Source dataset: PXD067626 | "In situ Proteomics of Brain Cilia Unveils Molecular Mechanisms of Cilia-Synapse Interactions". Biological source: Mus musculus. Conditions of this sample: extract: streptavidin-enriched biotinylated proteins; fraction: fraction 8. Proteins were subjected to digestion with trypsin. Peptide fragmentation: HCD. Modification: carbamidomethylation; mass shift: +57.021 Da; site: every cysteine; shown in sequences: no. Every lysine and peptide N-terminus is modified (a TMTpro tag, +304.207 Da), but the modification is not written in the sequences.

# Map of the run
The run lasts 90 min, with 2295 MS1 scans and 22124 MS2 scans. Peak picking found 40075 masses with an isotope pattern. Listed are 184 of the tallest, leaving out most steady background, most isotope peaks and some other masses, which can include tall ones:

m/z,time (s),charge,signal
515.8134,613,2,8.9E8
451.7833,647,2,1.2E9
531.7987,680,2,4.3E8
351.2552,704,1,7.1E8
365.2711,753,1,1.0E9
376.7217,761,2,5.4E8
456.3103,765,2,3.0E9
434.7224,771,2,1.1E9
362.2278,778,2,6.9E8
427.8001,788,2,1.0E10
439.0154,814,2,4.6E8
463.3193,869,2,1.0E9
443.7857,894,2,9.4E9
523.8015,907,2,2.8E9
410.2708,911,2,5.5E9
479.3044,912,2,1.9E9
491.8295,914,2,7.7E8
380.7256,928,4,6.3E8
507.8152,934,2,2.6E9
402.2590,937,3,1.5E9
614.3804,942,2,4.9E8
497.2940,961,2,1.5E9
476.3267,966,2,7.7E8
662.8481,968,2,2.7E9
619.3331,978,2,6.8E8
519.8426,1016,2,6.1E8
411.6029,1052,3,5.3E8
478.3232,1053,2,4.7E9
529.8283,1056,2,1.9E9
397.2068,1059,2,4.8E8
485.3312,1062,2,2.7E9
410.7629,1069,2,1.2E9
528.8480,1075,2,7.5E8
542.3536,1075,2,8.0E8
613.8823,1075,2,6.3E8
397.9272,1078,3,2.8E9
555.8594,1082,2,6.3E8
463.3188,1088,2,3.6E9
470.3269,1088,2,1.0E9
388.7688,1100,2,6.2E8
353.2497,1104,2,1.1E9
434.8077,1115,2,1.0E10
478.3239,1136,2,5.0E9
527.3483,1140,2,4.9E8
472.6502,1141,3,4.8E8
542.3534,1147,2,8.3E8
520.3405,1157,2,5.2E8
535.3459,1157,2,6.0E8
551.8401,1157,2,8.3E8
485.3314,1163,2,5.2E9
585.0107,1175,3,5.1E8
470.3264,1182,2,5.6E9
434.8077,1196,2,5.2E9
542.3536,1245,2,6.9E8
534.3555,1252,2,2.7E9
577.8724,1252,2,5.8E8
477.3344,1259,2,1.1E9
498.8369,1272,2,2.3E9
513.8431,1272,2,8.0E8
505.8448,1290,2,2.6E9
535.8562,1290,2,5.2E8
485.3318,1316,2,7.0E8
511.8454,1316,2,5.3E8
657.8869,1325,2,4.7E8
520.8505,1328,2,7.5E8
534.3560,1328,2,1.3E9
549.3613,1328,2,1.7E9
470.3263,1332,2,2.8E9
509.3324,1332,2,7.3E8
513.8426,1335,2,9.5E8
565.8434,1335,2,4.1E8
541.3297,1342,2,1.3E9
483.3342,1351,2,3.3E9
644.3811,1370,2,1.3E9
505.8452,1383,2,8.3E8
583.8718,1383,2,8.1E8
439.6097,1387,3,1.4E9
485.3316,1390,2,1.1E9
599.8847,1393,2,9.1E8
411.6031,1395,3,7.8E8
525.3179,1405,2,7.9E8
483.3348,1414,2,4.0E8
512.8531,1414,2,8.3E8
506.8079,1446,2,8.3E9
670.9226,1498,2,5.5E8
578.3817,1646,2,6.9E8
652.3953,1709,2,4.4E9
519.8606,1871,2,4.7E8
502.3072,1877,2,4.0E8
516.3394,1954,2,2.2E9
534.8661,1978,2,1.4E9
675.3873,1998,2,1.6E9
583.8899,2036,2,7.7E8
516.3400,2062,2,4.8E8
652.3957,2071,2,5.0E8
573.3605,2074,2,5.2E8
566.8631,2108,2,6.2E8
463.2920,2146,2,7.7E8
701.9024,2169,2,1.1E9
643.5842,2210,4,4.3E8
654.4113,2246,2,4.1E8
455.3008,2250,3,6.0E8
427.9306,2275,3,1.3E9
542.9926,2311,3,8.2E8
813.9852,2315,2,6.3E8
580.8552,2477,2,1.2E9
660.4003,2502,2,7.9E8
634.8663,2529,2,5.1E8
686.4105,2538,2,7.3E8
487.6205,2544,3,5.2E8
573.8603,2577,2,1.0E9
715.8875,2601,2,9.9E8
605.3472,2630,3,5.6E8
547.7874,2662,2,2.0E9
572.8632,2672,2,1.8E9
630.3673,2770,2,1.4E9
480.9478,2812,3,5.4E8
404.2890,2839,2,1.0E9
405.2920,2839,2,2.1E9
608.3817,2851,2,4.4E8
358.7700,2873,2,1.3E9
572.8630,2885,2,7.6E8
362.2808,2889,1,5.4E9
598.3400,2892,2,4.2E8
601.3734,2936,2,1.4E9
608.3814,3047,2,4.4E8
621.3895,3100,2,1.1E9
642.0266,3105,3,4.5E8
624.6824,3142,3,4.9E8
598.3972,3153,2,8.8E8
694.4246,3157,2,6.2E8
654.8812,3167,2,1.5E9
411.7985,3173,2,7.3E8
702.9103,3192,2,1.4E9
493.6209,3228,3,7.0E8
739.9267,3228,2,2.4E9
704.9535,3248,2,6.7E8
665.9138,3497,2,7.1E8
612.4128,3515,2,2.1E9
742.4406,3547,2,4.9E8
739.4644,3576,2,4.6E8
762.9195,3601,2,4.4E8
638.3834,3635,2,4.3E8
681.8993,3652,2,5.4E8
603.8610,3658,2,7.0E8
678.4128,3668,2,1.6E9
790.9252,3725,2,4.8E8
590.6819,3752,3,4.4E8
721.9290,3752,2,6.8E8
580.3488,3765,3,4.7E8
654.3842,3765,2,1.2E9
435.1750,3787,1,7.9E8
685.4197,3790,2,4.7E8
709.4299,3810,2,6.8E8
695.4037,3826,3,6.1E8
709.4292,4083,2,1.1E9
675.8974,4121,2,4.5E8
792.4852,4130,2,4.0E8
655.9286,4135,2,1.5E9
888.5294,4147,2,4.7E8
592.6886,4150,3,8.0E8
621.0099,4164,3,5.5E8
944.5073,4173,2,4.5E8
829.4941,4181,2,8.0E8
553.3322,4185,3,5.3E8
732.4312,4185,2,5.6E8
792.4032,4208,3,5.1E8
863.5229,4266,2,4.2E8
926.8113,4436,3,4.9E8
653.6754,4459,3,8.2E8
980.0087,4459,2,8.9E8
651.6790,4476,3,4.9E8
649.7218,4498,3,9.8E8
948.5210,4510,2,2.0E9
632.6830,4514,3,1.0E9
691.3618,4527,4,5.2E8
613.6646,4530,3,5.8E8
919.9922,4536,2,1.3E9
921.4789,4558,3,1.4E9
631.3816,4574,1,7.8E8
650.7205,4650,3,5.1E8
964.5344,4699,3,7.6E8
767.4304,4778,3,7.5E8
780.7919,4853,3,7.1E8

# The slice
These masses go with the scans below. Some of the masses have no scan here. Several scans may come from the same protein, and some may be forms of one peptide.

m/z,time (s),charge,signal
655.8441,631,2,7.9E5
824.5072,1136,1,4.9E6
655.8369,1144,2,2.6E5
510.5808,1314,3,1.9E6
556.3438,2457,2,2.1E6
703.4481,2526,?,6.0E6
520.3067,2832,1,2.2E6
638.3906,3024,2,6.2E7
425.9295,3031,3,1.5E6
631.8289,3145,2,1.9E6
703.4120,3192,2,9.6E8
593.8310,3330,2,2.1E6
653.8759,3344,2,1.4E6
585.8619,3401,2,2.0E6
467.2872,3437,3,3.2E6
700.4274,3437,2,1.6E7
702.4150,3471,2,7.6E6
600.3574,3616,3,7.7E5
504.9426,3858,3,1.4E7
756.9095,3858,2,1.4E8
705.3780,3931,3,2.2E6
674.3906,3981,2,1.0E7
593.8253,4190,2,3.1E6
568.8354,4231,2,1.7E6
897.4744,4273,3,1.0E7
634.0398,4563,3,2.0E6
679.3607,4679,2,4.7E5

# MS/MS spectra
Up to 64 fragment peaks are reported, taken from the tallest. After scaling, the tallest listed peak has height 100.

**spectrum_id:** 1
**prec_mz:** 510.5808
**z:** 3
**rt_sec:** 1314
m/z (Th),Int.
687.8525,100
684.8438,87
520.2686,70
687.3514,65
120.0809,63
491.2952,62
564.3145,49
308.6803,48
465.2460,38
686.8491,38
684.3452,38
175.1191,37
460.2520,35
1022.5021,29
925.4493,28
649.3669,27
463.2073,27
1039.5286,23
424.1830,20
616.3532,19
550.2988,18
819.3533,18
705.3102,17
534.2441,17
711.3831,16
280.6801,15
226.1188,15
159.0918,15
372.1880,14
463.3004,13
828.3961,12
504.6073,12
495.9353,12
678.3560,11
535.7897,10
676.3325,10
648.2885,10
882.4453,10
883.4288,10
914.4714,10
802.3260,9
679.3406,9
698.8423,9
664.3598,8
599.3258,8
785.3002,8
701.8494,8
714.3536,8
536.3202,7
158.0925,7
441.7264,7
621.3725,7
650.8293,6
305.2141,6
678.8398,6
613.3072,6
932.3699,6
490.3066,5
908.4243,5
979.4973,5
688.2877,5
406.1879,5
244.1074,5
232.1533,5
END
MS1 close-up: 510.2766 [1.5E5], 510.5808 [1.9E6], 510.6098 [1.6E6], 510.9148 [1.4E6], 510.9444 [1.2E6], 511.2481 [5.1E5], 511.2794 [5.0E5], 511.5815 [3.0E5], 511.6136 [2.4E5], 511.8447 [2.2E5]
Fragment annotation:
m/z 120.08: F immonium
m/z 564.31: b2
m/z 465.25: b1
m/z 175.12: y1
m/z 463.21: y4
m/z 819.35: y8
m/z 705.31: y7
m/z 534.24: y5
m/z 711.38: b3
m/z 648.29: y6
m/z 882.45: b5
m/z 802.33: y8-17
m/z 536.32: a2
m/z 158.09: y1-17
m/z 305.21: cleaved tag
m/z 688.29: y7-17
m/z 406.19: y3
Candidate: CVFNGNAGACR 99%
From: Synaptogyrin-3 (Syngr3, Q8R191)
Likely interfering peptide: WPPNDRPSTR [z=3] - y4 460.25, y5 616.35, b5 914.47, y9 1039.53

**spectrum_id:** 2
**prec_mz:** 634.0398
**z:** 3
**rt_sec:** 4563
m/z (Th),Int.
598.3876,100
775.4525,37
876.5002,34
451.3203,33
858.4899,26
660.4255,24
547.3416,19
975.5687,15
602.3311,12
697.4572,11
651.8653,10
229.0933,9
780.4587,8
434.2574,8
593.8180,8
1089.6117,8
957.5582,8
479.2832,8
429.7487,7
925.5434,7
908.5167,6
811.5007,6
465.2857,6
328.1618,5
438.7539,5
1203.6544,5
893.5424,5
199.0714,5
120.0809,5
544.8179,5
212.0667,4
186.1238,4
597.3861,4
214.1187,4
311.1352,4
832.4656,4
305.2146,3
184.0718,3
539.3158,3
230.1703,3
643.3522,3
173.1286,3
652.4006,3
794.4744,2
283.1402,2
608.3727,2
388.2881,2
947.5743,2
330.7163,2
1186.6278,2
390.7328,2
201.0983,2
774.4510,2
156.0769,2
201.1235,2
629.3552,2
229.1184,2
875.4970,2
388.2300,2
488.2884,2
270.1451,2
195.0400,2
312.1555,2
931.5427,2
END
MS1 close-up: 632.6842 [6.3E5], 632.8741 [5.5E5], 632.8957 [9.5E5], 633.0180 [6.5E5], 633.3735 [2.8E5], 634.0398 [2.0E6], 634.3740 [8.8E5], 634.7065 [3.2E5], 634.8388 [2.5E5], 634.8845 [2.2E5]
Fragment annotation:
m/z 598.39: y2
m/z 775.45: b4
m/z 876.50: b5
m/z 451.32: y1
m/z 858.49: b5-18
m/z 660.43: b3
m/z 547.34: b2
m/z 975.57: b6
m/z 697.46: y3
m/z 229.09: internal NN
m/z 434.26: b1
m/z 1089.61: b7
m/z 957.56: b6-18
m/z 925.54: y5
m/z 908.52: y5-17
m/z 811.50: y4
m/z 328.16: internal VNN
m/z 1203.65: b8
m/z 120.08: F immonium
m/z 186.12: internal VN-28
m/z 214.12: internal VN
m/z 305.21: cleaved tag
m/z 173.13: internal TV-28
m/z 794.47: y4-17
m/z 947.57: a6
m/z 1186.63: b8-17
m/z 201.10: internal NN-28
m/z 201.12: internal TV
m/z 229.12: internal LD
Candidate: ELLDTVNNVFK 99%
From: Programmed cell death protein 10 (Pdcd10, Q8VE70)

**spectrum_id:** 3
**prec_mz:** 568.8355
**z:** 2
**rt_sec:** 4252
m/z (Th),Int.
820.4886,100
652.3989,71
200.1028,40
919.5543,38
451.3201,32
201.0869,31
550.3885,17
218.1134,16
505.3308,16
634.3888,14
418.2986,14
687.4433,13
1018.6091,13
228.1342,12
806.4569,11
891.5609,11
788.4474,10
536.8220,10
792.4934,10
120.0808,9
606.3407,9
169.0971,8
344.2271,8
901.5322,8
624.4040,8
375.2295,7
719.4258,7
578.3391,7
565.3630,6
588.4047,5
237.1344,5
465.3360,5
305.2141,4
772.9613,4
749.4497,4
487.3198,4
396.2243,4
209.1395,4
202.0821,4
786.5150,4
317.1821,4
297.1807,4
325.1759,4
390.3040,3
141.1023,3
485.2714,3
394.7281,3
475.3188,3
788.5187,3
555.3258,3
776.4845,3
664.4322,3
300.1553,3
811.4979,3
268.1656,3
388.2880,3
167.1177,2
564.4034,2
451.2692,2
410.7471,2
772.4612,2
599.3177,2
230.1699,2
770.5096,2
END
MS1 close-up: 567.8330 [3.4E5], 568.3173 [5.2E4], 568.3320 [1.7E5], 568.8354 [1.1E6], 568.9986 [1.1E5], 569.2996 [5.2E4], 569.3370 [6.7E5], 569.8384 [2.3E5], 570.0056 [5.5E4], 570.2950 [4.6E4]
Fragment annotation:
m/z 820.49: b5
m/z 652.40: b3
m/z 200.10: y2-18
m/z 919.55: b6
m/z 201.09: y2-17
m/z 218.11: y2
m/z 505.33: b2
m/z 634.39: b3-18
m/z 418.30: b1
m/z 228.13: internal VQ
m/z 891.56: a6
m/z 792.49: a5
m/z 120.08: F immonium
m/z 169.10: internal PA
m/z 624.40: a3
m/z 305.21: cleaved tag
m/z 749.45: b4
m/z 487.32: b2-18
m/z 396.22: internal PAVQ
m/z 317.18: y3
m/z 390.30: a1
m/z 141.10: internal PA-28
m/z 485.27: y5
m/z 300.16: y3-17
m/z 268.17: internal PAV
Candidate: ISFPAVQA 99%
From: Tryptophan--tRNA ligase, cytoplasmic (Wars1, P32921)

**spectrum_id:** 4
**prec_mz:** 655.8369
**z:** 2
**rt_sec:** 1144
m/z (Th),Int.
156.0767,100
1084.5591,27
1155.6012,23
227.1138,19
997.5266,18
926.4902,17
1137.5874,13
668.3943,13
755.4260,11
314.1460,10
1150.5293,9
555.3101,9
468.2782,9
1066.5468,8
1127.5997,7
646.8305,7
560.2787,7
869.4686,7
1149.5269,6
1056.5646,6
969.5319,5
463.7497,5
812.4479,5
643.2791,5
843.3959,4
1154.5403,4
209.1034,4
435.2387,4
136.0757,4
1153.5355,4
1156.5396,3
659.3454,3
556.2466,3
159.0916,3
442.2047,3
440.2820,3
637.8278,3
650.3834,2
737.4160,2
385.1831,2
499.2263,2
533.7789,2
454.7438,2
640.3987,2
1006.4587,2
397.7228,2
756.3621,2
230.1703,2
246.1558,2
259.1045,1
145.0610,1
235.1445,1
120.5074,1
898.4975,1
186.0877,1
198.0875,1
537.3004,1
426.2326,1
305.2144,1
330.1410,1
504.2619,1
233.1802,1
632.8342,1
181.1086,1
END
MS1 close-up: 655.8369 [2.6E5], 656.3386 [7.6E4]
Fragment annotation:
m/z 156.08: y1
m/z 1084.56: b9
m/z 1155.60: b10
m/z 227.11: y2
m/z 997.53: b8
m/z 926.49: b7
m/z 1137.59: b10-18
m/z 668.39: b3
m/z 755.43: b4
m/z 314.15: y3
m/z 555.31: b2
m/z 468.28: b1
m/z 1066.55: b9-18
m/z 1127.60: a10
m/z 646.83: precursor-18(2+)
m/z 869.47: b6
m/z 1056.56: a9
m/z 969.53: a8
m/z 812.45: b5
m/z 643.28: y8
m/z 843.40: y10
m/z 209.10: y2-18
m/z 136.08: Y immonium
m/z 556.25: y7
m/z 442.20: y5
m/z 440.28: a1
m/z 650.38: b3-18
m/z 737.42: b4-18
m/z 385.18: y4
m/z 499.23: y6
m/z 640.40: a3
m/z 756.36: y9
m/z 259.10: internal SGGG
m/z 145.06: internal SG
m/z 898.50: a7
m/z 186.09: internal GGA
m/z 537.30: b2-18
m/z 305.21: cleaved tag
Candidate: YSLSGGGASAH 99%
From: Serine/threonine-protein kinase 24 (Stk24, Q99KH8)

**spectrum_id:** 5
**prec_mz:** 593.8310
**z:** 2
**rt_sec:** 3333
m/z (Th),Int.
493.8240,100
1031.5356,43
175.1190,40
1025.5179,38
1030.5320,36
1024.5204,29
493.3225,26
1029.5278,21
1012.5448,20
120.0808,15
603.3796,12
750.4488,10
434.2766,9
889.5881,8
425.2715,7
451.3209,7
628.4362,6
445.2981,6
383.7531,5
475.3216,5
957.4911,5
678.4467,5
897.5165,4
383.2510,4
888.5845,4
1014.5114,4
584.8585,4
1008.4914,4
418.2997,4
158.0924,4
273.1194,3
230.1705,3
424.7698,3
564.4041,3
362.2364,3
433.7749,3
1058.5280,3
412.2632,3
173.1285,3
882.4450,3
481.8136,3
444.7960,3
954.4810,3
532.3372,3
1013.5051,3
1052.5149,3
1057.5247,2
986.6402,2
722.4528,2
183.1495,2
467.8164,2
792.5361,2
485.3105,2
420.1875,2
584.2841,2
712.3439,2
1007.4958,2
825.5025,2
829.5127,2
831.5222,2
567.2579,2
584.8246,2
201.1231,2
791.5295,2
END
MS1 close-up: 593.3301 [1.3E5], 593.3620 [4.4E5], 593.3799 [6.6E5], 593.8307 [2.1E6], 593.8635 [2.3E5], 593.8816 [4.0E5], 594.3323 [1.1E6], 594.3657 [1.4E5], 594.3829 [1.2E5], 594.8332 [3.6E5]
Fragment annotation:
m/z 175.12: y1
m/z 1012.54: b6
m/z 120.08: F immonium
m/z 603.38: b3
m/z 750.45: b4
m/z 475.32: b2
m/z 897.52: b5
m/z 158.09: y1-17
m/z 273.12: y2-17
m/z 362.24: b1
m/z 722.45: a4
m/z 420.19: y3-17
m/z 584.28: y4
m/z 712.34: y5
m/z 567.26: y4-17
m/z 584.82: precursor-18(2+)
Candidate: GIQFFDR 99%
From: Electroneutral sodium bicarbonate exchanger 1 (Slc4a8, Q8JZR6) (or a close relative)

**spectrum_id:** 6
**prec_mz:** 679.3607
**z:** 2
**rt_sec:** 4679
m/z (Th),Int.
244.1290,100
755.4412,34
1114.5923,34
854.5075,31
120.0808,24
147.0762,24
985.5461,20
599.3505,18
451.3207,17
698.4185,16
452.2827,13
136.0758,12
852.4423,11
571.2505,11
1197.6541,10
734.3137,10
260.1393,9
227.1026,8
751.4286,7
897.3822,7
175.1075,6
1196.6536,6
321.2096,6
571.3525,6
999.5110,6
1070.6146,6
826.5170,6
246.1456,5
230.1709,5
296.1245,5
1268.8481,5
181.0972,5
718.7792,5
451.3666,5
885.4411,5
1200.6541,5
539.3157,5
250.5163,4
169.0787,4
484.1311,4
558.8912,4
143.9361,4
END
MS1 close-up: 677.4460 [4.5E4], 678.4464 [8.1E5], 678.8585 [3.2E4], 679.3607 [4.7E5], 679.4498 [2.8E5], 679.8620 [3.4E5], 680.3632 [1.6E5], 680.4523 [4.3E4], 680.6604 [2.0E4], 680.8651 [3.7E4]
Fragment annotation:
m/z 244.13: y2
m/z 755.44: b4
m/z 1114.59: b7
m/z 854.51: b5
m/z 120.08: F immonium
m/z 147.08: y1
m/z 985.55: b6
m/z 599.35: b2
m/z 698.42: b3
m/z 452.28: b1
m/z 227.10: y2-17
m/z 571.35: a2
m/z 826.52: a5
Candidate: FFVGVMEPQ 99%
From: FHF complex subunit HOOK interacting protein 2A (Fhip2a, Q8CDM8)

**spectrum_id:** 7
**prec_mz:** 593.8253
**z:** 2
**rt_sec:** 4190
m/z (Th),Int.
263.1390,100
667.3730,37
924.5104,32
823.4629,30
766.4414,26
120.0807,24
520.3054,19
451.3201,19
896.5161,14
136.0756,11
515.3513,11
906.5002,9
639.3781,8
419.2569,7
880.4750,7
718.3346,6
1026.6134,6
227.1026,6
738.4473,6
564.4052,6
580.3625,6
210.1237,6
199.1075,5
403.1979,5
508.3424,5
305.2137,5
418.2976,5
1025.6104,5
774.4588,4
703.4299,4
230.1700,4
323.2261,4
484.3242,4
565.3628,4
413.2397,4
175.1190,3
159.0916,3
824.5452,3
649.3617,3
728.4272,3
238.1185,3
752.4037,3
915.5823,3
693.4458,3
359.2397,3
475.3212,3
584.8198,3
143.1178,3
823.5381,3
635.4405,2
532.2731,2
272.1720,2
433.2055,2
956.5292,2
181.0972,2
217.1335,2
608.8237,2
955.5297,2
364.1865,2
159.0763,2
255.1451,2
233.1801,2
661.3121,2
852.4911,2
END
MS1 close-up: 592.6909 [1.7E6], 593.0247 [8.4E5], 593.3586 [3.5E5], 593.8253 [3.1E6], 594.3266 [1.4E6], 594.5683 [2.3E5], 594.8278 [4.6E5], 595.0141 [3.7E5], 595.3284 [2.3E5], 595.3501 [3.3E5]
Fragment annotation:
m/z 263.14: y2
m/z 667.37: b3
m/z 924.51: b6
m/z 823.46: b5
m/z 766.44: b4
m/z 120.08: F immonium
m/z 520.31: b2
m/z 896.52: a6
m/z 906.50: b6-18
m/z 639.38: a3
m/z 419.26: b1
m/z 738.45: a4
m/z 199.11: internal TP
m/z 403.20: y4-18
m/z 305.21: cleaved tag
m/z 649.36: b3-18
m/z 584.82: precursor-18(2+)
m/z 181.10: internal TP-18
m/z 364.19: y3
m/z 159.08: internal GT
Candidate: NTFVGTPF 99%
From: Serine/threonine-protein kinase 24 (Stk24, Q99KH8) (or a close relative)

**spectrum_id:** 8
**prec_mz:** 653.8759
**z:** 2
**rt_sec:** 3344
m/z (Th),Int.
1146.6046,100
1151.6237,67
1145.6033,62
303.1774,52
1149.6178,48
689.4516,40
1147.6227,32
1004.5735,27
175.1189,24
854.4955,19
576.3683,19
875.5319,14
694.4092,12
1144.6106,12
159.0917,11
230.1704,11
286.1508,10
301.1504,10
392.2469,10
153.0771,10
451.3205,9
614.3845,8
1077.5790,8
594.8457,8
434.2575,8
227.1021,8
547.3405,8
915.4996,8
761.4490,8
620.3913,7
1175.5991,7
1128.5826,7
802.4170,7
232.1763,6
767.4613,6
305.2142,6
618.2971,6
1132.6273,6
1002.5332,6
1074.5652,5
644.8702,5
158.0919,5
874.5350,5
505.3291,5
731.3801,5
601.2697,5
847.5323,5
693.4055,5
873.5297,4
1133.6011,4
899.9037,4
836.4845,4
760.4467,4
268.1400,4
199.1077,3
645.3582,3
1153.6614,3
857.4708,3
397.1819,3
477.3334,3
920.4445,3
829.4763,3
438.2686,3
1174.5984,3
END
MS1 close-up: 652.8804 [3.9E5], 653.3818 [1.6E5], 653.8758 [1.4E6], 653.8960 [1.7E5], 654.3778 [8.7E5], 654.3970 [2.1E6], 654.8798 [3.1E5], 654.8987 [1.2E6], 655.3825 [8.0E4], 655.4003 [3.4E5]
Fragment annotation:
m/z 303.18: y2
m/z 689.45: b4
m/z 1004.57: b6
m/z 175.12: y1
m/z 576.37: b3
m/z 875.53: b5
m/z 159.09: W immonium
m/z 286.15: y2-17
m/z 392.25: b1
m/z 915.50: y7
m/z 802.42: y6
m/z 305.21: cleaved tag
m/z 618.30: y4
m/z 1132.63: b7
m/z 644.87: precursor-18(2+)
m/z 158.09: y1-17
m/z 505.33: b2
m/z 731.38: y5
m/z 601.27: y4-17
m/z 847.53: a5
m/z 645.36: precursor-17(2+)
m/z 477.33: a2
Candidate: SLALWEQR 99%
From: Ras and Rab interactor 1 (Rin1, Q921Q7)

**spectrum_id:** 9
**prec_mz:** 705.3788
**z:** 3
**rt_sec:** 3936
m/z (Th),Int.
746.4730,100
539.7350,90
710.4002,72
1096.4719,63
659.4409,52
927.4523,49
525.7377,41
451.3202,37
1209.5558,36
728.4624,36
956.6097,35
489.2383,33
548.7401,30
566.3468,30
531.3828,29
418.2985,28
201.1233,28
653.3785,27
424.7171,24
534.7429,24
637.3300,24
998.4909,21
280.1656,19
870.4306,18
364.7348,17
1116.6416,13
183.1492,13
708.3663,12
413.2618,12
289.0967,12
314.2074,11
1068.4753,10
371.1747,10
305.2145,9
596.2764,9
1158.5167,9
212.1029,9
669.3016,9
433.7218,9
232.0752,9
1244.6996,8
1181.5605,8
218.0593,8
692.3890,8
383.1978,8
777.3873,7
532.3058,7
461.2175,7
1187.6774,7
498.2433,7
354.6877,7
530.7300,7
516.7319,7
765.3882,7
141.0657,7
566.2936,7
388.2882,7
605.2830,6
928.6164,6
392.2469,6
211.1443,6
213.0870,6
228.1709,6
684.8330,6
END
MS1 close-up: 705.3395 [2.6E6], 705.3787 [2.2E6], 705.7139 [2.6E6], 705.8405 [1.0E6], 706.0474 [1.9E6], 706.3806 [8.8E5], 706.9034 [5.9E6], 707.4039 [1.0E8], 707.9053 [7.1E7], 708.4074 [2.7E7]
Fragment annotation:
m/z 746.47: b4
m/z 710.40: y4
m/z 659.44: b3
m/z 927.45: y6
m/z 451.32: y1
m/z 728.46: b4-18
m/z 956.61: b6
m/z 566.35: y2
m/z 531.38: b2
m/z 418.30: b1
m/z 653.38: y3
m/z 998.49: y7
m/z 870.43: y5
m/z 1116.64: b7
m/z 183.15: internal PL-28
m/z 289.10: internal CAG
m/z 371.17: internal PLC
m/z 305.21: cleaved tag
m/z 1158.52: y8
m/z 232.08: internal CA
m/z 1244.70: b9
m/z 218.06: internal GC
m/z 692.39: y4-18
m/z 1187.68: b8
m/z 928.62: a6
m/z 211.14: internal PL
m/z 684.83: y10(2+)
Candidate: LLQSPLCAGCGSDK 99%
From: Anaphase-promoting complex subunit 2 (Anapc2, Q8BZQ7)

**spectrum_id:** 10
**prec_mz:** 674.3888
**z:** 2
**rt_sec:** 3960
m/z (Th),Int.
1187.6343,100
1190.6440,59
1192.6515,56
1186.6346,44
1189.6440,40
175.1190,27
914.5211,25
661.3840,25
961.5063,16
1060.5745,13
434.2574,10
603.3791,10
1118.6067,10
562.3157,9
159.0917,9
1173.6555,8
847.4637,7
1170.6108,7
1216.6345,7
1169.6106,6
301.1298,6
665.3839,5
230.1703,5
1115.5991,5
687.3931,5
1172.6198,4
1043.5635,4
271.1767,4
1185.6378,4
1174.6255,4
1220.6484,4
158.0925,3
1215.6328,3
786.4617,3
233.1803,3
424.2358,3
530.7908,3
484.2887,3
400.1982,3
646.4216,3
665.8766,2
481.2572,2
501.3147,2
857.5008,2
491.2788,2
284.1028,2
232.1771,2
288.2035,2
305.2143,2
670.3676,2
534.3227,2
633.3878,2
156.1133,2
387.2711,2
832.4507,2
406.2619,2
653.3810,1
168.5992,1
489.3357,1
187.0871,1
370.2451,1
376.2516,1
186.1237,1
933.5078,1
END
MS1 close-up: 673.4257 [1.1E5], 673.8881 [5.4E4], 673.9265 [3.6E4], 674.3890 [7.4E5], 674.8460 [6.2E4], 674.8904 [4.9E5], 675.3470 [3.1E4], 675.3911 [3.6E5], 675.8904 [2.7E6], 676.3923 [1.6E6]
Fragment annotation:
m/z 175.12: y1
m/z 914.52: y8
m/z 661.38: b4
m/z 961.51: b6
m/z 1060.57: b7
m/z 434.26: b1
m/z 562.32: b3
m/z 159.09: W immonium
m/z 1173.66: b8
m/z 847.46: b5
m/z 665.38: precursor-18(2+)
m/z 687.39: y5
m/z 271.18: y2-17
m/z 158.09: y1-17
m/z 786.46: y6
m/z 484.29: y4-17
m/z 400.20: internal VWN
m/z 665.88: precursor-17(2+)
m/z 501.31: y4
m/z 857.50: y7
m/z 491.28: b2
m/z 288.20: y2
m/z 305.21: cleaved tag
m/z 670.37: y5-17
m/z 534.32: a3
m/z 633.39: a4
m/z 387.27: y3
m/z 406.26: a1
m/z 370.25: y3-17
m/z 933.51: a6
Candidate: EGAVWNVLR 99%
From: Necdin (Ndn, P25233)

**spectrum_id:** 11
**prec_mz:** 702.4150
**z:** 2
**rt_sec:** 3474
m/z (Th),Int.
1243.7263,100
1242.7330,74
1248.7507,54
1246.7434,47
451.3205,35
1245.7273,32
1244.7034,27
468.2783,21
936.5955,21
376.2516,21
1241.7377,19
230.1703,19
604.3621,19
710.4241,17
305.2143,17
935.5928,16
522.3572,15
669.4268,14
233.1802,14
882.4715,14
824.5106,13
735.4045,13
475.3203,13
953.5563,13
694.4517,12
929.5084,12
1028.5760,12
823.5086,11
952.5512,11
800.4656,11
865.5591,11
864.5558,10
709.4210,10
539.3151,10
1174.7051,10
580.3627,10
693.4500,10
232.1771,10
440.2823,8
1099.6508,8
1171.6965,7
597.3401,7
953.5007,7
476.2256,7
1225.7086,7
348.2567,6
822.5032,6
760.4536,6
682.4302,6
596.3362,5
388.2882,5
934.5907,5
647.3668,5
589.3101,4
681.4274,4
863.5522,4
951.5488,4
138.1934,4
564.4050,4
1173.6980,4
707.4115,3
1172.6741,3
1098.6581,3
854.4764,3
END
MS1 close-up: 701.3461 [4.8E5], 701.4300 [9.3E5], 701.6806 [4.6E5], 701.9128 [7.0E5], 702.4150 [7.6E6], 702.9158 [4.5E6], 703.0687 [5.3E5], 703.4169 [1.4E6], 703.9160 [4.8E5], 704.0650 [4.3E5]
Fragment annotation:
m/z 451.32: y1
m/z 376.25: b1
m/z 604.36: b3
m/z 305.21: cleaved tag
m/z 522.36: y2
m/z 669.43: y3
m/z 882.47: b5
m/z 735.40: b4
m/z 475.32: b2
m/z 929.51: y5
m/z 1028.58: y6
m/z 800.47: y4
m/z 953.50: b6
m/z 348.26: a1
m/z 707.41: a4
m/z 854.48: a5
Candidate: AVEMFAK 99%
From: Tetratricopeptide repeat protein 38 (Ttc38, A3KMP2)

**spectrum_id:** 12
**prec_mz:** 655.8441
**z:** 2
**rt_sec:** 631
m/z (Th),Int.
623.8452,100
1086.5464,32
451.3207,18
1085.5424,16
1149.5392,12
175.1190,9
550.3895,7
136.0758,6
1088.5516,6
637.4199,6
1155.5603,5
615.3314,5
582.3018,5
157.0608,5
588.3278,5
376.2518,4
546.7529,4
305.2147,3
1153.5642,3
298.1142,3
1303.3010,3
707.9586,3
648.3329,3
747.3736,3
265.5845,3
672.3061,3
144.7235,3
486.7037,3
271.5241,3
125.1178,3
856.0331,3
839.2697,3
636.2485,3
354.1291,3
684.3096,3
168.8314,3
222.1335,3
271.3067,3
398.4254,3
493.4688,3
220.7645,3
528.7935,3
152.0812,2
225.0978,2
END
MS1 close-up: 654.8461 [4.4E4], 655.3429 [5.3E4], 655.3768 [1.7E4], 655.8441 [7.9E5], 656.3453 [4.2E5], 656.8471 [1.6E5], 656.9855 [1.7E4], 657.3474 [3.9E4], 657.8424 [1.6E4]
Fragment annotation: none made
Candidate: none found

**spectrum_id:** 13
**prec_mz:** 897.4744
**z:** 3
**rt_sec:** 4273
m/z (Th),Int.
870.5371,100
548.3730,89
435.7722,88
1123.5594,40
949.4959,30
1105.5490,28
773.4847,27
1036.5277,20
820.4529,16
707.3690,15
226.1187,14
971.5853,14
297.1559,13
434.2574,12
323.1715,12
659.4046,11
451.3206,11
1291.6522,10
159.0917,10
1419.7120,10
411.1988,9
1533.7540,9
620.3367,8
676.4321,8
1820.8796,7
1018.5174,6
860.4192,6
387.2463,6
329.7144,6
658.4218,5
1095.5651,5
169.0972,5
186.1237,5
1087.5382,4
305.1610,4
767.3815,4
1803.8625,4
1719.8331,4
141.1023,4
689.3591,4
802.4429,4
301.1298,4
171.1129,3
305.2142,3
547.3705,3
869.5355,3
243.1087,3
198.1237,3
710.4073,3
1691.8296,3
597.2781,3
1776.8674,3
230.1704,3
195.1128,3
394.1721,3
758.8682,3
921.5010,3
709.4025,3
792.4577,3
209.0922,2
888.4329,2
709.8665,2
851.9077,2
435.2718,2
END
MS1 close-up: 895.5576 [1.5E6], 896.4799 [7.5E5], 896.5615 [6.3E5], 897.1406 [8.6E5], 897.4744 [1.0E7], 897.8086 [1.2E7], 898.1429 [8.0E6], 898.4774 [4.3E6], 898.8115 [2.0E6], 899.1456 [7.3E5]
Fragment annotation:
m/z 870.54: y5
m/z 548.37: y2
m/z 435.77: y5(2+)
m/z 1123.56: b7
m/z 949.50: b5
m/z 1105.55: b7-18
m/z 773.48: y4
m/z 1036.53: b6
m/z 820.45: b4
m/z 707.37: b3
m/z 226.12: internal PQ
m/z 971.59: y6
m/z 297.16: internal PAQ
m/z 434.26: b1
m/z 323.17: internal PPQ
m/z 659.40: y3-17
m/z 451.32: y1
m/z 1291.65: b9
m/z 159.09: W immonium
m/z 1419.71: b10
m/z 411.20: internal PAQN
m/z 1533.75: b11
m/z 620.34: b2
m/z 676.43: y3
m/z 1820.88: b13
m/z 1018.52: b6-18
m/z 387.25: y4(2+)
m/z 658.42: y3-18
m/z 1095.57: a7
m/z 169.10: internal PA
m/z 1803.86: b13-17
m/z 1719.83: b12
m/z 141.10: internal PA-28
m/z 689.36: b3-18
m/z 802.44: b4-18
m/z 301.13: internal NW
m/z 305.21: cleaved tag
m/z 243.11: internal QN
m/z 198.12: internal PQ-28
m/z 1691.83: a12
m/z 597.28: internal PAQNW
m/z 195.11: internal PP
m/z 921.50: a5
m/z 792.46: a4
Candidate: EWSLESSPAQNWTPPQPK 99%
From: ADP-ribosylation factor GTPase-activating protein 1 (Arfgap1, Q9EPJ9)

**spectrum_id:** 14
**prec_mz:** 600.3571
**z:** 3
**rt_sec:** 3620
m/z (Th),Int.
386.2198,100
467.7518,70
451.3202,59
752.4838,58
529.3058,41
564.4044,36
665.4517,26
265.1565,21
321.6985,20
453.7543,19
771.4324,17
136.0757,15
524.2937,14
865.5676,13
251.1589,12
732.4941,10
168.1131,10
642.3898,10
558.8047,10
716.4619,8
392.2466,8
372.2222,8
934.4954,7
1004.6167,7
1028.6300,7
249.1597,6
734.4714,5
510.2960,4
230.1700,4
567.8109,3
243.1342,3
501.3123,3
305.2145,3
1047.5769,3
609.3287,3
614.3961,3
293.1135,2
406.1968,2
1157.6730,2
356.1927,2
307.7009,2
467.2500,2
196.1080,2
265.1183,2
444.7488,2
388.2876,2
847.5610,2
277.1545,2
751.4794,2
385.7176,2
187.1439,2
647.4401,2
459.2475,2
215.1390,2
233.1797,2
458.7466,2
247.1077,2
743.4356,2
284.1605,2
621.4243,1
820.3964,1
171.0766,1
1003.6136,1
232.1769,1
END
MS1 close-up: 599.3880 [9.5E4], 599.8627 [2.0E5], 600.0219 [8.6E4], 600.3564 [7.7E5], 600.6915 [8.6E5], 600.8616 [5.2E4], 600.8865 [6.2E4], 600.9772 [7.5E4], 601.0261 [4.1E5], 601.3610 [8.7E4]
Fragment annotation:
m/z 386.22: b4(2+)
m/z 467.75: b5(2+)
m/z 451.32: y1
m/z 752.48: y4
m/z 529.31: b2
m/z 564.40: y2
m/z 665.45: y3
m/z 265.16: b2(2+)
m/z 321.70: b3(2+)
m/z 771.43: b4
m/z 136.08: Y immonium
m/z 524.29: b6(2+)
m/z 865.57: y5
m/z 642.39: b3
m/z 558.80: b7-18(2+)
m/z 392.25: b1
m/z 934.50: b5
m/z 1028.63: y6
m/z 249.16: internal YL-28
m/z 734.47: y4-18
m/z 567.81: b7(2+)
m/z 243.13: internal LE
m/z 501.31: a2
m/z 305.21: cleaved tag
m/z 1047.58: b6
m/z 609.33: b8-18(2+)
m/z 614.40: a3
m/z 293.11: internal EY
m/z 406.20: internal LEY
m/z 1157.67: y7
m/z 265.12: internal EY-28
m/z 847.56: y5-18
m/z 277.15: internal YL
m/z 187.14: internal TL-28
m/z 647.44: y3-18
m/z 459.25: b5-18(2+) M+1
m/z 215.14: internal TL
m/z 458.75: b5-18(2+)
m/z 743.44: a4
Candidate: SHLEYLSTLK 99%
From: Amino acid transporter heavy chain SLC3A2 (Slc3a2, P10852)

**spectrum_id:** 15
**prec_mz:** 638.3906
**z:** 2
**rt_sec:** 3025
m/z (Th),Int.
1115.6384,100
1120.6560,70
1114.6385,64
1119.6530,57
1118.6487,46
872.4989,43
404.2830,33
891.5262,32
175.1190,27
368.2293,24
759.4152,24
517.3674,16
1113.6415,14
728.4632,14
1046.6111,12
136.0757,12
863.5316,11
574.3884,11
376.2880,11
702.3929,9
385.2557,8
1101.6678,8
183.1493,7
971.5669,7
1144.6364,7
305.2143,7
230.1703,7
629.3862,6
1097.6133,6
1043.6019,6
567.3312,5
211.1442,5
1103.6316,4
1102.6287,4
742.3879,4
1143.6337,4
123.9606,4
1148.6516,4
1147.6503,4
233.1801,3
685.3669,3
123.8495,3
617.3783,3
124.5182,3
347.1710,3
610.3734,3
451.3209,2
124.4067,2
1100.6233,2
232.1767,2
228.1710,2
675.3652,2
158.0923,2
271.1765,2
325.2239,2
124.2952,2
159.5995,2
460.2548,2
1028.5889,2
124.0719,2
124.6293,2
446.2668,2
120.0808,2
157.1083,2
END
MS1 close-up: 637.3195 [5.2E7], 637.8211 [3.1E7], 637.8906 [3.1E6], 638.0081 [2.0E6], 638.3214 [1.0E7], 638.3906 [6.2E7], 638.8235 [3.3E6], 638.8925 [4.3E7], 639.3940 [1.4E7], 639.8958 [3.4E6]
Fragment annotation:
m/z 872.50: y8
m/z 404.28: b1
m/z 891.53: b6
m/z 175.12: y1
m/z 368.23: y3-17
m/z 759.42: y7
m/z 517.37: b2
m/z 728.46: b5
m/z 136.08: Y immonium
m/z 863.53: a6
m/z 574.39: b3
m/z 376.29: a1
m/z 702.39: y6
m/z 385.26: y3
m/z 1101.67: b8
m/z 305.21: cleaved tag
m/z 629.39: precursor-18(2+)
m/z 742.39: y7-17
m/z 685.37: y6-17
m/z 158.09: y1-17
m/z 271.18: y2-17
m/z 157.11: y1-18
Candidate: VIGPGYPIR 99%
From: Myelin-oligodendrocyte glycoprotein (Mog, Q61885)

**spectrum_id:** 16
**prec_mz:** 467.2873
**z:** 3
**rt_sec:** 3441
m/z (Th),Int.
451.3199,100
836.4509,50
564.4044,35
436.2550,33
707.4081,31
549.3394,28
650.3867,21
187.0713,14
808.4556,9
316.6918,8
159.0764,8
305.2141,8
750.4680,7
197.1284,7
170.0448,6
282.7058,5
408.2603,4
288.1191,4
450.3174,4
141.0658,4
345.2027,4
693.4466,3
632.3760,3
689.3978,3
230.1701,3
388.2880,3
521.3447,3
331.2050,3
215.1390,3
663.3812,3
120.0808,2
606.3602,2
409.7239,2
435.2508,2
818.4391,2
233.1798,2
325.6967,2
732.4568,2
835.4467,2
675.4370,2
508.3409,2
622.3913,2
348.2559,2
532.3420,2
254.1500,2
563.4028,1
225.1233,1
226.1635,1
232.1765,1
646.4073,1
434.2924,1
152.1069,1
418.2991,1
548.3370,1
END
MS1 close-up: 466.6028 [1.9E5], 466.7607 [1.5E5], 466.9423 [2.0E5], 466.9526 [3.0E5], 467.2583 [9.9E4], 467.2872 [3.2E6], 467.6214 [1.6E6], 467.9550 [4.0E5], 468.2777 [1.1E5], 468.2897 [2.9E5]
Fragment annotation:
m/z 451.32: y1
m/z 836.45: b5
m/z 564.40: y2
m/z 436.26: b1
m/z 707.41: b4
m/z 549.34: b2
m/z 650.39: b3
m/z 187.07: internal GE
m/z 808.46: a5
m/z 159.08: internal TG
m/z 305.21: cleaved tag
m/z 750.47: y4
m/z 197.13: internal LT-18
m/z 282.71: y2(2+)
m/z 408.26: a1
m/z 288.12: internal TGE
m/z 141.07: internal TG-18
m/z 693.45: y3
m/z 632.38: b3-18
m/z 689.40: b4-18
m/z 521.34: a2
m/z 215.14: internal LT
m/z 818.44: b5-18
m/z 732.46: y4-18
m/z 675.44: y3-18
m/z 622.39: a3
m/z 226.16: y1(2+)
m/z 434.29: y1-17
Candidate: MLTGELK 99%
From: Tryptophan--tRNA ligase, cytoplasmic (Wars1, P32921)

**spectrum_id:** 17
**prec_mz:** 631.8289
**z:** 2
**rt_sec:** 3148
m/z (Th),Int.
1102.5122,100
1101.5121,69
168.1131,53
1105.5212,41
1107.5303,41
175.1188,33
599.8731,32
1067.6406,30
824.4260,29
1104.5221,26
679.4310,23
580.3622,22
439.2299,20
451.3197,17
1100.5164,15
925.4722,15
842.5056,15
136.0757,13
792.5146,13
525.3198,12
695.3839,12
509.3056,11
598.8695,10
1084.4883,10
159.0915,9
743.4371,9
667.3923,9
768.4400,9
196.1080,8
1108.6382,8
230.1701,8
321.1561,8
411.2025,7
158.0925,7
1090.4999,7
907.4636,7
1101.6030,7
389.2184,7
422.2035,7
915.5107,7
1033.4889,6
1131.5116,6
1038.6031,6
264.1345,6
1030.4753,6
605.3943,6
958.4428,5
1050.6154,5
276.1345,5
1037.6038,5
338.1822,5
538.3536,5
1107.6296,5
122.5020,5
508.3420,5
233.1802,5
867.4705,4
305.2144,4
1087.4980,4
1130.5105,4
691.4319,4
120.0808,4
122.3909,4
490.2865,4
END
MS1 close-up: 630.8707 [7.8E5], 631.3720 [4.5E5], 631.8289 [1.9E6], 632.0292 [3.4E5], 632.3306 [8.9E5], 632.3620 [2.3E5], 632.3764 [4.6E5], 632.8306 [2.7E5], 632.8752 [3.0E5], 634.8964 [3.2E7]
Fragment annotation:
m/z 175.12: y1
m/z 824.43: b4
m/z 439.23: y3
m/z 925.47: b5
m/z 136.08: Y immonium
m/z 695.38: b3
m/z 509.31: b2
m/z 159.09: W immonium
m/z 667.39: a3
m/z 321.16: y2-17
m/z 158.09: y1-17
m/z 907.46: b5-18
m/z 422.20: y3-17
m/z 338.18: y2
m/z 305.21: cleaved tag
m/z 120.08: F immonium
Candidate: GFWETYR 98%
From: LIM domain kinase 1 (Limk1, P53668)

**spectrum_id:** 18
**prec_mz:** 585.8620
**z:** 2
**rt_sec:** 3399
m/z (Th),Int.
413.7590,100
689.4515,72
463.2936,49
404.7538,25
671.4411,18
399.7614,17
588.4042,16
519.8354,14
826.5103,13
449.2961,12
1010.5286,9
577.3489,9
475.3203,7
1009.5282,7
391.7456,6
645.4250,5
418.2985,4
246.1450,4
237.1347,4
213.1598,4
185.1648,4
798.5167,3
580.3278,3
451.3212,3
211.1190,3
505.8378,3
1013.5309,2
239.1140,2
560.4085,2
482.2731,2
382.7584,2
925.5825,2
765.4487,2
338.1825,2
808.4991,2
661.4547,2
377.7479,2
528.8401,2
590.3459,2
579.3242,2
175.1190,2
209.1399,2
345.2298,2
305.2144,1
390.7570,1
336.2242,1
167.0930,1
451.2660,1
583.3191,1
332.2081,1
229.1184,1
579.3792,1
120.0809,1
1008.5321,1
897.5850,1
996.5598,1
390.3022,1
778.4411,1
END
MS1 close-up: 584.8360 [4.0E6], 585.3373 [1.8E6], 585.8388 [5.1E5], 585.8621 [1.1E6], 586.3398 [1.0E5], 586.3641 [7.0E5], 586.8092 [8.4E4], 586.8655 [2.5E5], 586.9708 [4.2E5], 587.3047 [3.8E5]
Fragment annotation:
m/z 413.76: b5(2+)
m/z 689.45: b4
m/z 463.29: b6(2+)
m/z 404.75: b5-18(2+)
m/z 671.44: b4-18
m/z 588.40: b3
m/z 519.84: b7(2+)
m/z 826.51: b5
m/z 577.35: precursor-17(2+)
m/z 475.32: b2
m/z 418.30: b1
m/z 246.15: y2
m/z 237.13: internal HV
m/z 213.16: internal VL
m/z 185.16: internal VL-28
m/z 798.52: a5
m/z 211.12: internal TH-28
m/z 239.11: internal TH
m/z 560.41: a3
m/z 482.27: y4
m/z 925.58: b6
m/z 338.18: internal THV
m/z 808.50: b5-18
m/z 661.45: a4
m/z 209.14: internal HV-28
m/z 305.21: cleaved tag
m/z 451.27: internal ITHV
m/z 583.32: y5
m/z 229.12: y2-17
m/z 897.59: a6
m/z 390.30: a1
Candidate: LGITHVLN 99%
From: Dual specificity protein phosphatase 3 (Dusp3, Q9D7X3) (or a close relative)

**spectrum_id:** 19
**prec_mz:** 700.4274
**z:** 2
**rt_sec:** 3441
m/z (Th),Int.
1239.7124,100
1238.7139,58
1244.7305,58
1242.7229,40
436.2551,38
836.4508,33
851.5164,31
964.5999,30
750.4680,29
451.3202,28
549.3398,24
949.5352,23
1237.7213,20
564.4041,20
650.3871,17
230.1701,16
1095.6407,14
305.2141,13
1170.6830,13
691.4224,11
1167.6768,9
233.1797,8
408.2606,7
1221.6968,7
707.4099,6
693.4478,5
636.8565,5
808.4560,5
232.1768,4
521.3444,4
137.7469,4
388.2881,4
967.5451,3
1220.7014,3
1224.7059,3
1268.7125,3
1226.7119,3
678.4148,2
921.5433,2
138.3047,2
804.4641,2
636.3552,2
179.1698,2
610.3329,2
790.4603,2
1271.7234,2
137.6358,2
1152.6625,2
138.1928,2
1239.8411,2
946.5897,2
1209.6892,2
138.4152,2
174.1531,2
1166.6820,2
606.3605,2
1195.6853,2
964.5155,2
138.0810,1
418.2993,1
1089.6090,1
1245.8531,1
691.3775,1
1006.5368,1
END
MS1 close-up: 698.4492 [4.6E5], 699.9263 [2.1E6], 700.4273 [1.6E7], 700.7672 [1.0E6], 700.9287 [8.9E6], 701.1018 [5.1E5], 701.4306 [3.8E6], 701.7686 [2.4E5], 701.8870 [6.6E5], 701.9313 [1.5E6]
The same neutral mass as scan 16, at another charge and at about the same time. Shared peaks include scan 16's b2, b3, b4, b5, y1, y2, y3 and y4.
Fragment annotation:
m/z 436.26: b1
m/z 836.45: b5
m/z 851.52: y5
m/z 964.60: y6
m/z 750.47: y4
m/z 451.32: y1
m/z 549.34: b2
m/z 949.54: b6
m/z 564.40: y2
m/z 650.39: b3
m/z 305.21: cleaved tag
m/z 691.42: precursor-18(2+)
m/z 408.26: a1
m/z 707.41: b4
m/z 693.45: y3
m/z 808.46: a5
m/z 521.34: a2
m/z 921.54: a6
m/z 946.59: y6-18
Candidate: MLTGELK 99%
From: Tryptophan--tRNA ligase, cytoplasmic (Wars1, P32921)

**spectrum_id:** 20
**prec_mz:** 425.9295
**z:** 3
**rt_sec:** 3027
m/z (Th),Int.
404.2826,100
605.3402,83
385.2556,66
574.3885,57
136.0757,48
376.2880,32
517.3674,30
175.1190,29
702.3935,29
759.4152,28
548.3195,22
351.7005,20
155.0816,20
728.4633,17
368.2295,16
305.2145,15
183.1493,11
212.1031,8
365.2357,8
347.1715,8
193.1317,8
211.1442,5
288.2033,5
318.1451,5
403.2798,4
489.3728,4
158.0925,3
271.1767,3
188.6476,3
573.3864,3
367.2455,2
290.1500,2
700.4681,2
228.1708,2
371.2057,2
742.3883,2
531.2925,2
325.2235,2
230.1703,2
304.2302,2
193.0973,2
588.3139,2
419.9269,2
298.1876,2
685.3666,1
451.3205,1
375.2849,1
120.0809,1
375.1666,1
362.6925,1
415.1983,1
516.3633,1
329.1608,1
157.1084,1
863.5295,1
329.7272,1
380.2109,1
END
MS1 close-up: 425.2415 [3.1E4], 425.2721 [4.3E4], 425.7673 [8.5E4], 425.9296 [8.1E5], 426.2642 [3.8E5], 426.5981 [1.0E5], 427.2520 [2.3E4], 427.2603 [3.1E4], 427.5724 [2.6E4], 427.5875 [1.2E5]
Same neutral mass as scan 15, in a different charge state and at about the same time. The peaks in common include scan 15's b1, b2, b3, b5, y1, y3, y6 and y7.
Fragment annotation:
m/z 404.28: b1
m/z 605.34: y5
m/z 385.26: y3
m/z 574.39: b3
m/z 136.08: Y immonium
m/z 376.29: a1
m/z 517.37: b2
m/z 175.12: y1
m/z 702.39: y6
m/z 759.42: y7
m/z 548.32: y4
m/z 351.70: y6(2+)
m/z 155.08: internal GP
m/z 728.46: b5
m/z 368.23: y3-17
m/z 305.21: cleaved tag
m/z 183.15: internal PI-28
m/z 212.10: internal GPG
m/z 193.13: y3(2+)
m/z 211.14: internal PI
m/z 288.20: y2
m/z 318.15: internal PGY
m/z 489.37: a2
m/z 158.09: y1-17
m/z 271.18: y2-17
m/z 367.25: y3-18
m/z 700.47: a5
m/z 742.39: y7-17
m/z 531.29: y4-17
m/z 588.31: y5-17
m/z 419.93: precursor-18(3+)
m/z 685.37: y6-17
m/z 375.17: internal GPGY
m/z 415.20: internal PGYP
m/z 157.11: y1-18
m/z 380.21: y7(2+)
Candidate: VIGPGYPIR 99%
From: Myelin-oligodendrocyte glycoprotein (Mog, Q61885)

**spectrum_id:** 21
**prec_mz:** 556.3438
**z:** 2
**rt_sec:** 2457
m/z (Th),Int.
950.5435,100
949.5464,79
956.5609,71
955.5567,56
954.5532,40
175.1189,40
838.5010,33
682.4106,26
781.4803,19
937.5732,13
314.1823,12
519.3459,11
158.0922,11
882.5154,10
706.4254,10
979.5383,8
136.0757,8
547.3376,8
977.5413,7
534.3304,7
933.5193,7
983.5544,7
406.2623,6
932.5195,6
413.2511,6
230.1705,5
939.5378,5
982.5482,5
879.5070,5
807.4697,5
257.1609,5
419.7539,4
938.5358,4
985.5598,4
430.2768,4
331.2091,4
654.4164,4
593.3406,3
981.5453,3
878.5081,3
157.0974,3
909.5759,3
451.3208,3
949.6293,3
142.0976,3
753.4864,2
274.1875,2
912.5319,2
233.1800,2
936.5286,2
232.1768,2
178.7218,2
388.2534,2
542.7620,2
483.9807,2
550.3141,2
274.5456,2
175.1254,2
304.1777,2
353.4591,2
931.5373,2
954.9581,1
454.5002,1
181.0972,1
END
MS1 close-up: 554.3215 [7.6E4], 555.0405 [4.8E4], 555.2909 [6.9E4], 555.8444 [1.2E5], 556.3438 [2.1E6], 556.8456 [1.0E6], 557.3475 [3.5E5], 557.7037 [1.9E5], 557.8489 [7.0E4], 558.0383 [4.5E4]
Fragment annotation:
m/z 175.12: y1
m/z 838.50: b5
m/z 682.41: b3
m/z 781.48: b4
m/z 937.57: b6
m/z 314.18: y3-17
m/z 519.35: b2
m/z 158.09: y1-17
m/z 706.43: y6
m/z 136.08: Y immonium
m/z 547.34: precursor-18(2+)
m/z 406.26: b1
m/z 413.25: y4-17
m/z 257.16: y2-17
m/z 430.28: y4
m/z 331.21: y3
m/z 654.42: a3
m/z 593.34: y5
m/z 909.58: a6
m/z 753.49: a4
m/z 274.19: y2
Candidate: TLYVGVR 99%
From: Electroneutral sodium bicarbonate exchanger 1 (Slc4a8, Q8JZR6)

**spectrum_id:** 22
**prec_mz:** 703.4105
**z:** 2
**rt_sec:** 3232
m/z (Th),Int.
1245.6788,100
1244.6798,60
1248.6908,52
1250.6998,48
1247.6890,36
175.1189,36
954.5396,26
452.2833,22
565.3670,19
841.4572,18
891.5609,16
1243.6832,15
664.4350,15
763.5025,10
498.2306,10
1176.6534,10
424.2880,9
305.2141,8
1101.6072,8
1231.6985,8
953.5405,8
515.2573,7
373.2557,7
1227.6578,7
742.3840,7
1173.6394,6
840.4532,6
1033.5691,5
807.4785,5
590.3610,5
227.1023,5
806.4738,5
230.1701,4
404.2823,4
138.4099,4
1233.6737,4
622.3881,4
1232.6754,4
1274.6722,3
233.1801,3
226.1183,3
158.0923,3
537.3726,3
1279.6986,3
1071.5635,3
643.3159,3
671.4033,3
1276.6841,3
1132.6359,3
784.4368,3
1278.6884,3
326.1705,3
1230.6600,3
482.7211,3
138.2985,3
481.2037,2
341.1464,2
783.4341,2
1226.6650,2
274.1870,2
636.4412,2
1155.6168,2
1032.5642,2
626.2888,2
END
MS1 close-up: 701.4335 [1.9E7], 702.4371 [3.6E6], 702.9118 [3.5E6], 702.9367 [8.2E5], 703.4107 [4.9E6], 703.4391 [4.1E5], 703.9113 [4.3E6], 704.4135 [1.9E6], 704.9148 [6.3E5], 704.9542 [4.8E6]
Fragment annotation:
m/z 175.12: y1
m/z 954.54: y8
m/z 452.28: b1
m/z 565.37: b2
m/z 841.46: y7
m/z 891.56: b5
m/z 664.44: b3
m/z 763.50: b4
m/z 498.23: y4-17
m/z 424.29: a1
m/z 305.21: cleaved tag
m/z 1231.70: b8
m/z 515.26: y4
m/z 742.38: y6
m/z 158.09: y1-17
m/z 537.37: a2
m/z 643.32: y5
m/z 341.15: internal PQD
m/z 636.44: a3
m/z 626.29: y5-17
Candidate: FLVVQPQDR 99%
From: Phosphorylase b kinase gamma catalytic chain, skeletal muscle/heart isoform (Phkg1, P07934)

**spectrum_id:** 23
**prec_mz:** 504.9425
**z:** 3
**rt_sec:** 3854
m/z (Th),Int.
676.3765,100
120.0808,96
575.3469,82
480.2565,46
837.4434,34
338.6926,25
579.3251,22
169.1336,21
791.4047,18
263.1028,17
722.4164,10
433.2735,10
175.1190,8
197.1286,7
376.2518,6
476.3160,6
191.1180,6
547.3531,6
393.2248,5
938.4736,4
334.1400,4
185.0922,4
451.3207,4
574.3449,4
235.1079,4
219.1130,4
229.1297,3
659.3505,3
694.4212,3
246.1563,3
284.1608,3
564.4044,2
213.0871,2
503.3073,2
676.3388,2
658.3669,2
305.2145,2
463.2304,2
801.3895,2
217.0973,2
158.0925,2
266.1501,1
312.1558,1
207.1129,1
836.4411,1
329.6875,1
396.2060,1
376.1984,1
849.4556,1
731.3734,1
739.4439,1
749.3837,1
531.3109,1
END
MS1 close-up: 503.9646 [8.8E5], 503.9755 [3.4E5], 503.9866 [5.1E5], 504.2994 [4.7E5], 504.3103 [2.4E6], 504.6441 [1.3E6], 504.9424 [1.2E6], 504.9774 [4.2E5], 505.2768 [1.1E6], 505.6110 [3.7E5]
Fragment annotation:
m/z 676.38: y6
m/z 120.08: F immonium
m/z 575.35: b4
m/z 480.26: y4
m/z 837.44: b6
m/z 338.69: y6(2+)
m/z 579.33: y5
m/z 169.13: internal PV-28
m/z 791.40: y7
m/z 263.10: internal FD
m/z 722.42: b5
m/z 433.27: b2
m/z 175.12: y1
m/z 197.13: internal PV
m/z 376.25: b1
m/z 476.32: a3
m/z 191.12: internal AF-28
m/z 547.35: a4
m/z 393.22: y3
m/z 938.47: y8
m/z 334.14: internal AFD
m/z 185.09: internal DP-28
m/z 235.11: internal SF
m/z 219.11: internal AF
m/z 229.13: y2-17
m/z 659.35: y6-17
m/z 694.42: a5
m/z 246.16: y2
m/z 284.16: internal PVS
m/z 213.09: internal DP
m/z 658.37: y6-18
m/z 305.21: cleaved tag
m/z 463.23: y4-17
m/z 217.10: internal SF-18
m/z 158.09: y1-17
m/z 266.15: internal PVS-18
m/z 312.16: internal DPV
m/z 207.11: internal SF-28
m/z 329.69: y6-18(2+)
m/z 396.21: y7(2+)
m/z 376.20: y3-17
Candidate: AGAAFDPVSFAR 99%
From: Synaptogyrin-3 (Syngr3, Q8R191)

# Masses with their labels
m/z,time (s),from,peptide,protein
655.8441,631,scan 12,no label,-
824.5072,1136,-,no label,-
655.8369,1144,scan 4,YSLSGGGASAH,Stk24
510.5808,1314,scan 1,CVFNGNAGACR,Syngr3
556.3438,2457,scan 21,TLYVGVR,Slc4a8
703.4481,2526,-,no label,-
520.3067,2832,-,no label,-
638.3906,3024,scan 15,VIGPGYPIR,Mog
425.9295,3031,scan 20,VIGPGYPIR,Mog
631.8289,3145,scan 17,GFWETYR,Limk1
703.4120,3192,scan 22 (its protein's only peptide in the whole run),FLVVQPQDR,Phkg1 (rests on one peptide)
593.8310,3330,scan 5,GIQFFDR,Slc4a8 (or a close relative)
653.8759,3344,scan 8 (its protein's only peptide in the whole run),SLALWEQR,Rin1 (rests on one peptide)
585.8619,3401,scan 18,LGITHVLN,Dusp3 (or a close relative)
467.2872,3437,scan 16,MLTGELK,Wars1
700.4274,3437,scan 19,MLTGELK,Wars1
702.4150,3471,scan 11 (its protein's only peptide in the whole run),AVEMFAK,Ttc38 (rests on one peptide)
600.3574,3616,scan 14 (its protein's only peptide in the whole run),SHLEYLSTLK,Slc3a2 (rests on one peptide)
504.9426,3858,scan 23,AGAAFDPVSFAR,Syngr3
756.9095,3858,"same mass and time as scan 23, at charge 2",AGAAFDPVSFAR,Syngr3
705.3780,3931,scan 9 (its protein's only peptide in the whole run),LLQSPLCAGCGSDK,Anapc2 (rests on one peptide)
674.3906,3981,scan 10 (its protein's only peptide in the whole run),EGAVWNVLR,Ndn (rests on one peptide)
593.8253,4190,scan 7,NTFVGTPF,Stk24 (or a close relative)
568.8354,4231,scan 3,ISFPAVQA,Wars1
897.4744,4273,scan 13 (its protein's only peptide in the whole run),EWSLESSPAQNWTPPQPK,Arfgap1 (rests on one peptide)
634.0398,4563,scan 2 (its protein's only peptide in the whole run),ELLDTVNNVFK,Pdcd10 (rests on one peptide)
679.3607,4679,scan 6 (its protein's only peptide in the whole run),FFVGVMEPQ,Fhip2a (rests on one peptide)

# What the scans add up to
- Scans 1 and 23: 2 peptides of Synaptogyrin-3 (Syngr3, Q8R191). These scans cover residues 11-22 and 59-69 of its 229 residues.
- Scans 3, 16 and 19: 2 peptides of Tryptophan--tRNA ligase, cytoplasmic (Wars1, P32921). These scans cover residues 282-289 and 429-435 of its 481 residues.
- Scans 4 and 7: 2 peptides of Serine/threonine-protein kinase 24 (Stk24, Q99KH8). These scans cover residues 177-184 and 421-431 of its 431 residues. 1 of the peptides could also come from a close relative.
- Scans 5 and 21: 2 peptides of Electroneutral sodium bicarbonate exchanger 1 (Slc4a8, Q8JZR6). These scans cover residues 46-52 and 919-925 of its 1089 residues. 1 of the peptides could also come from a close relative.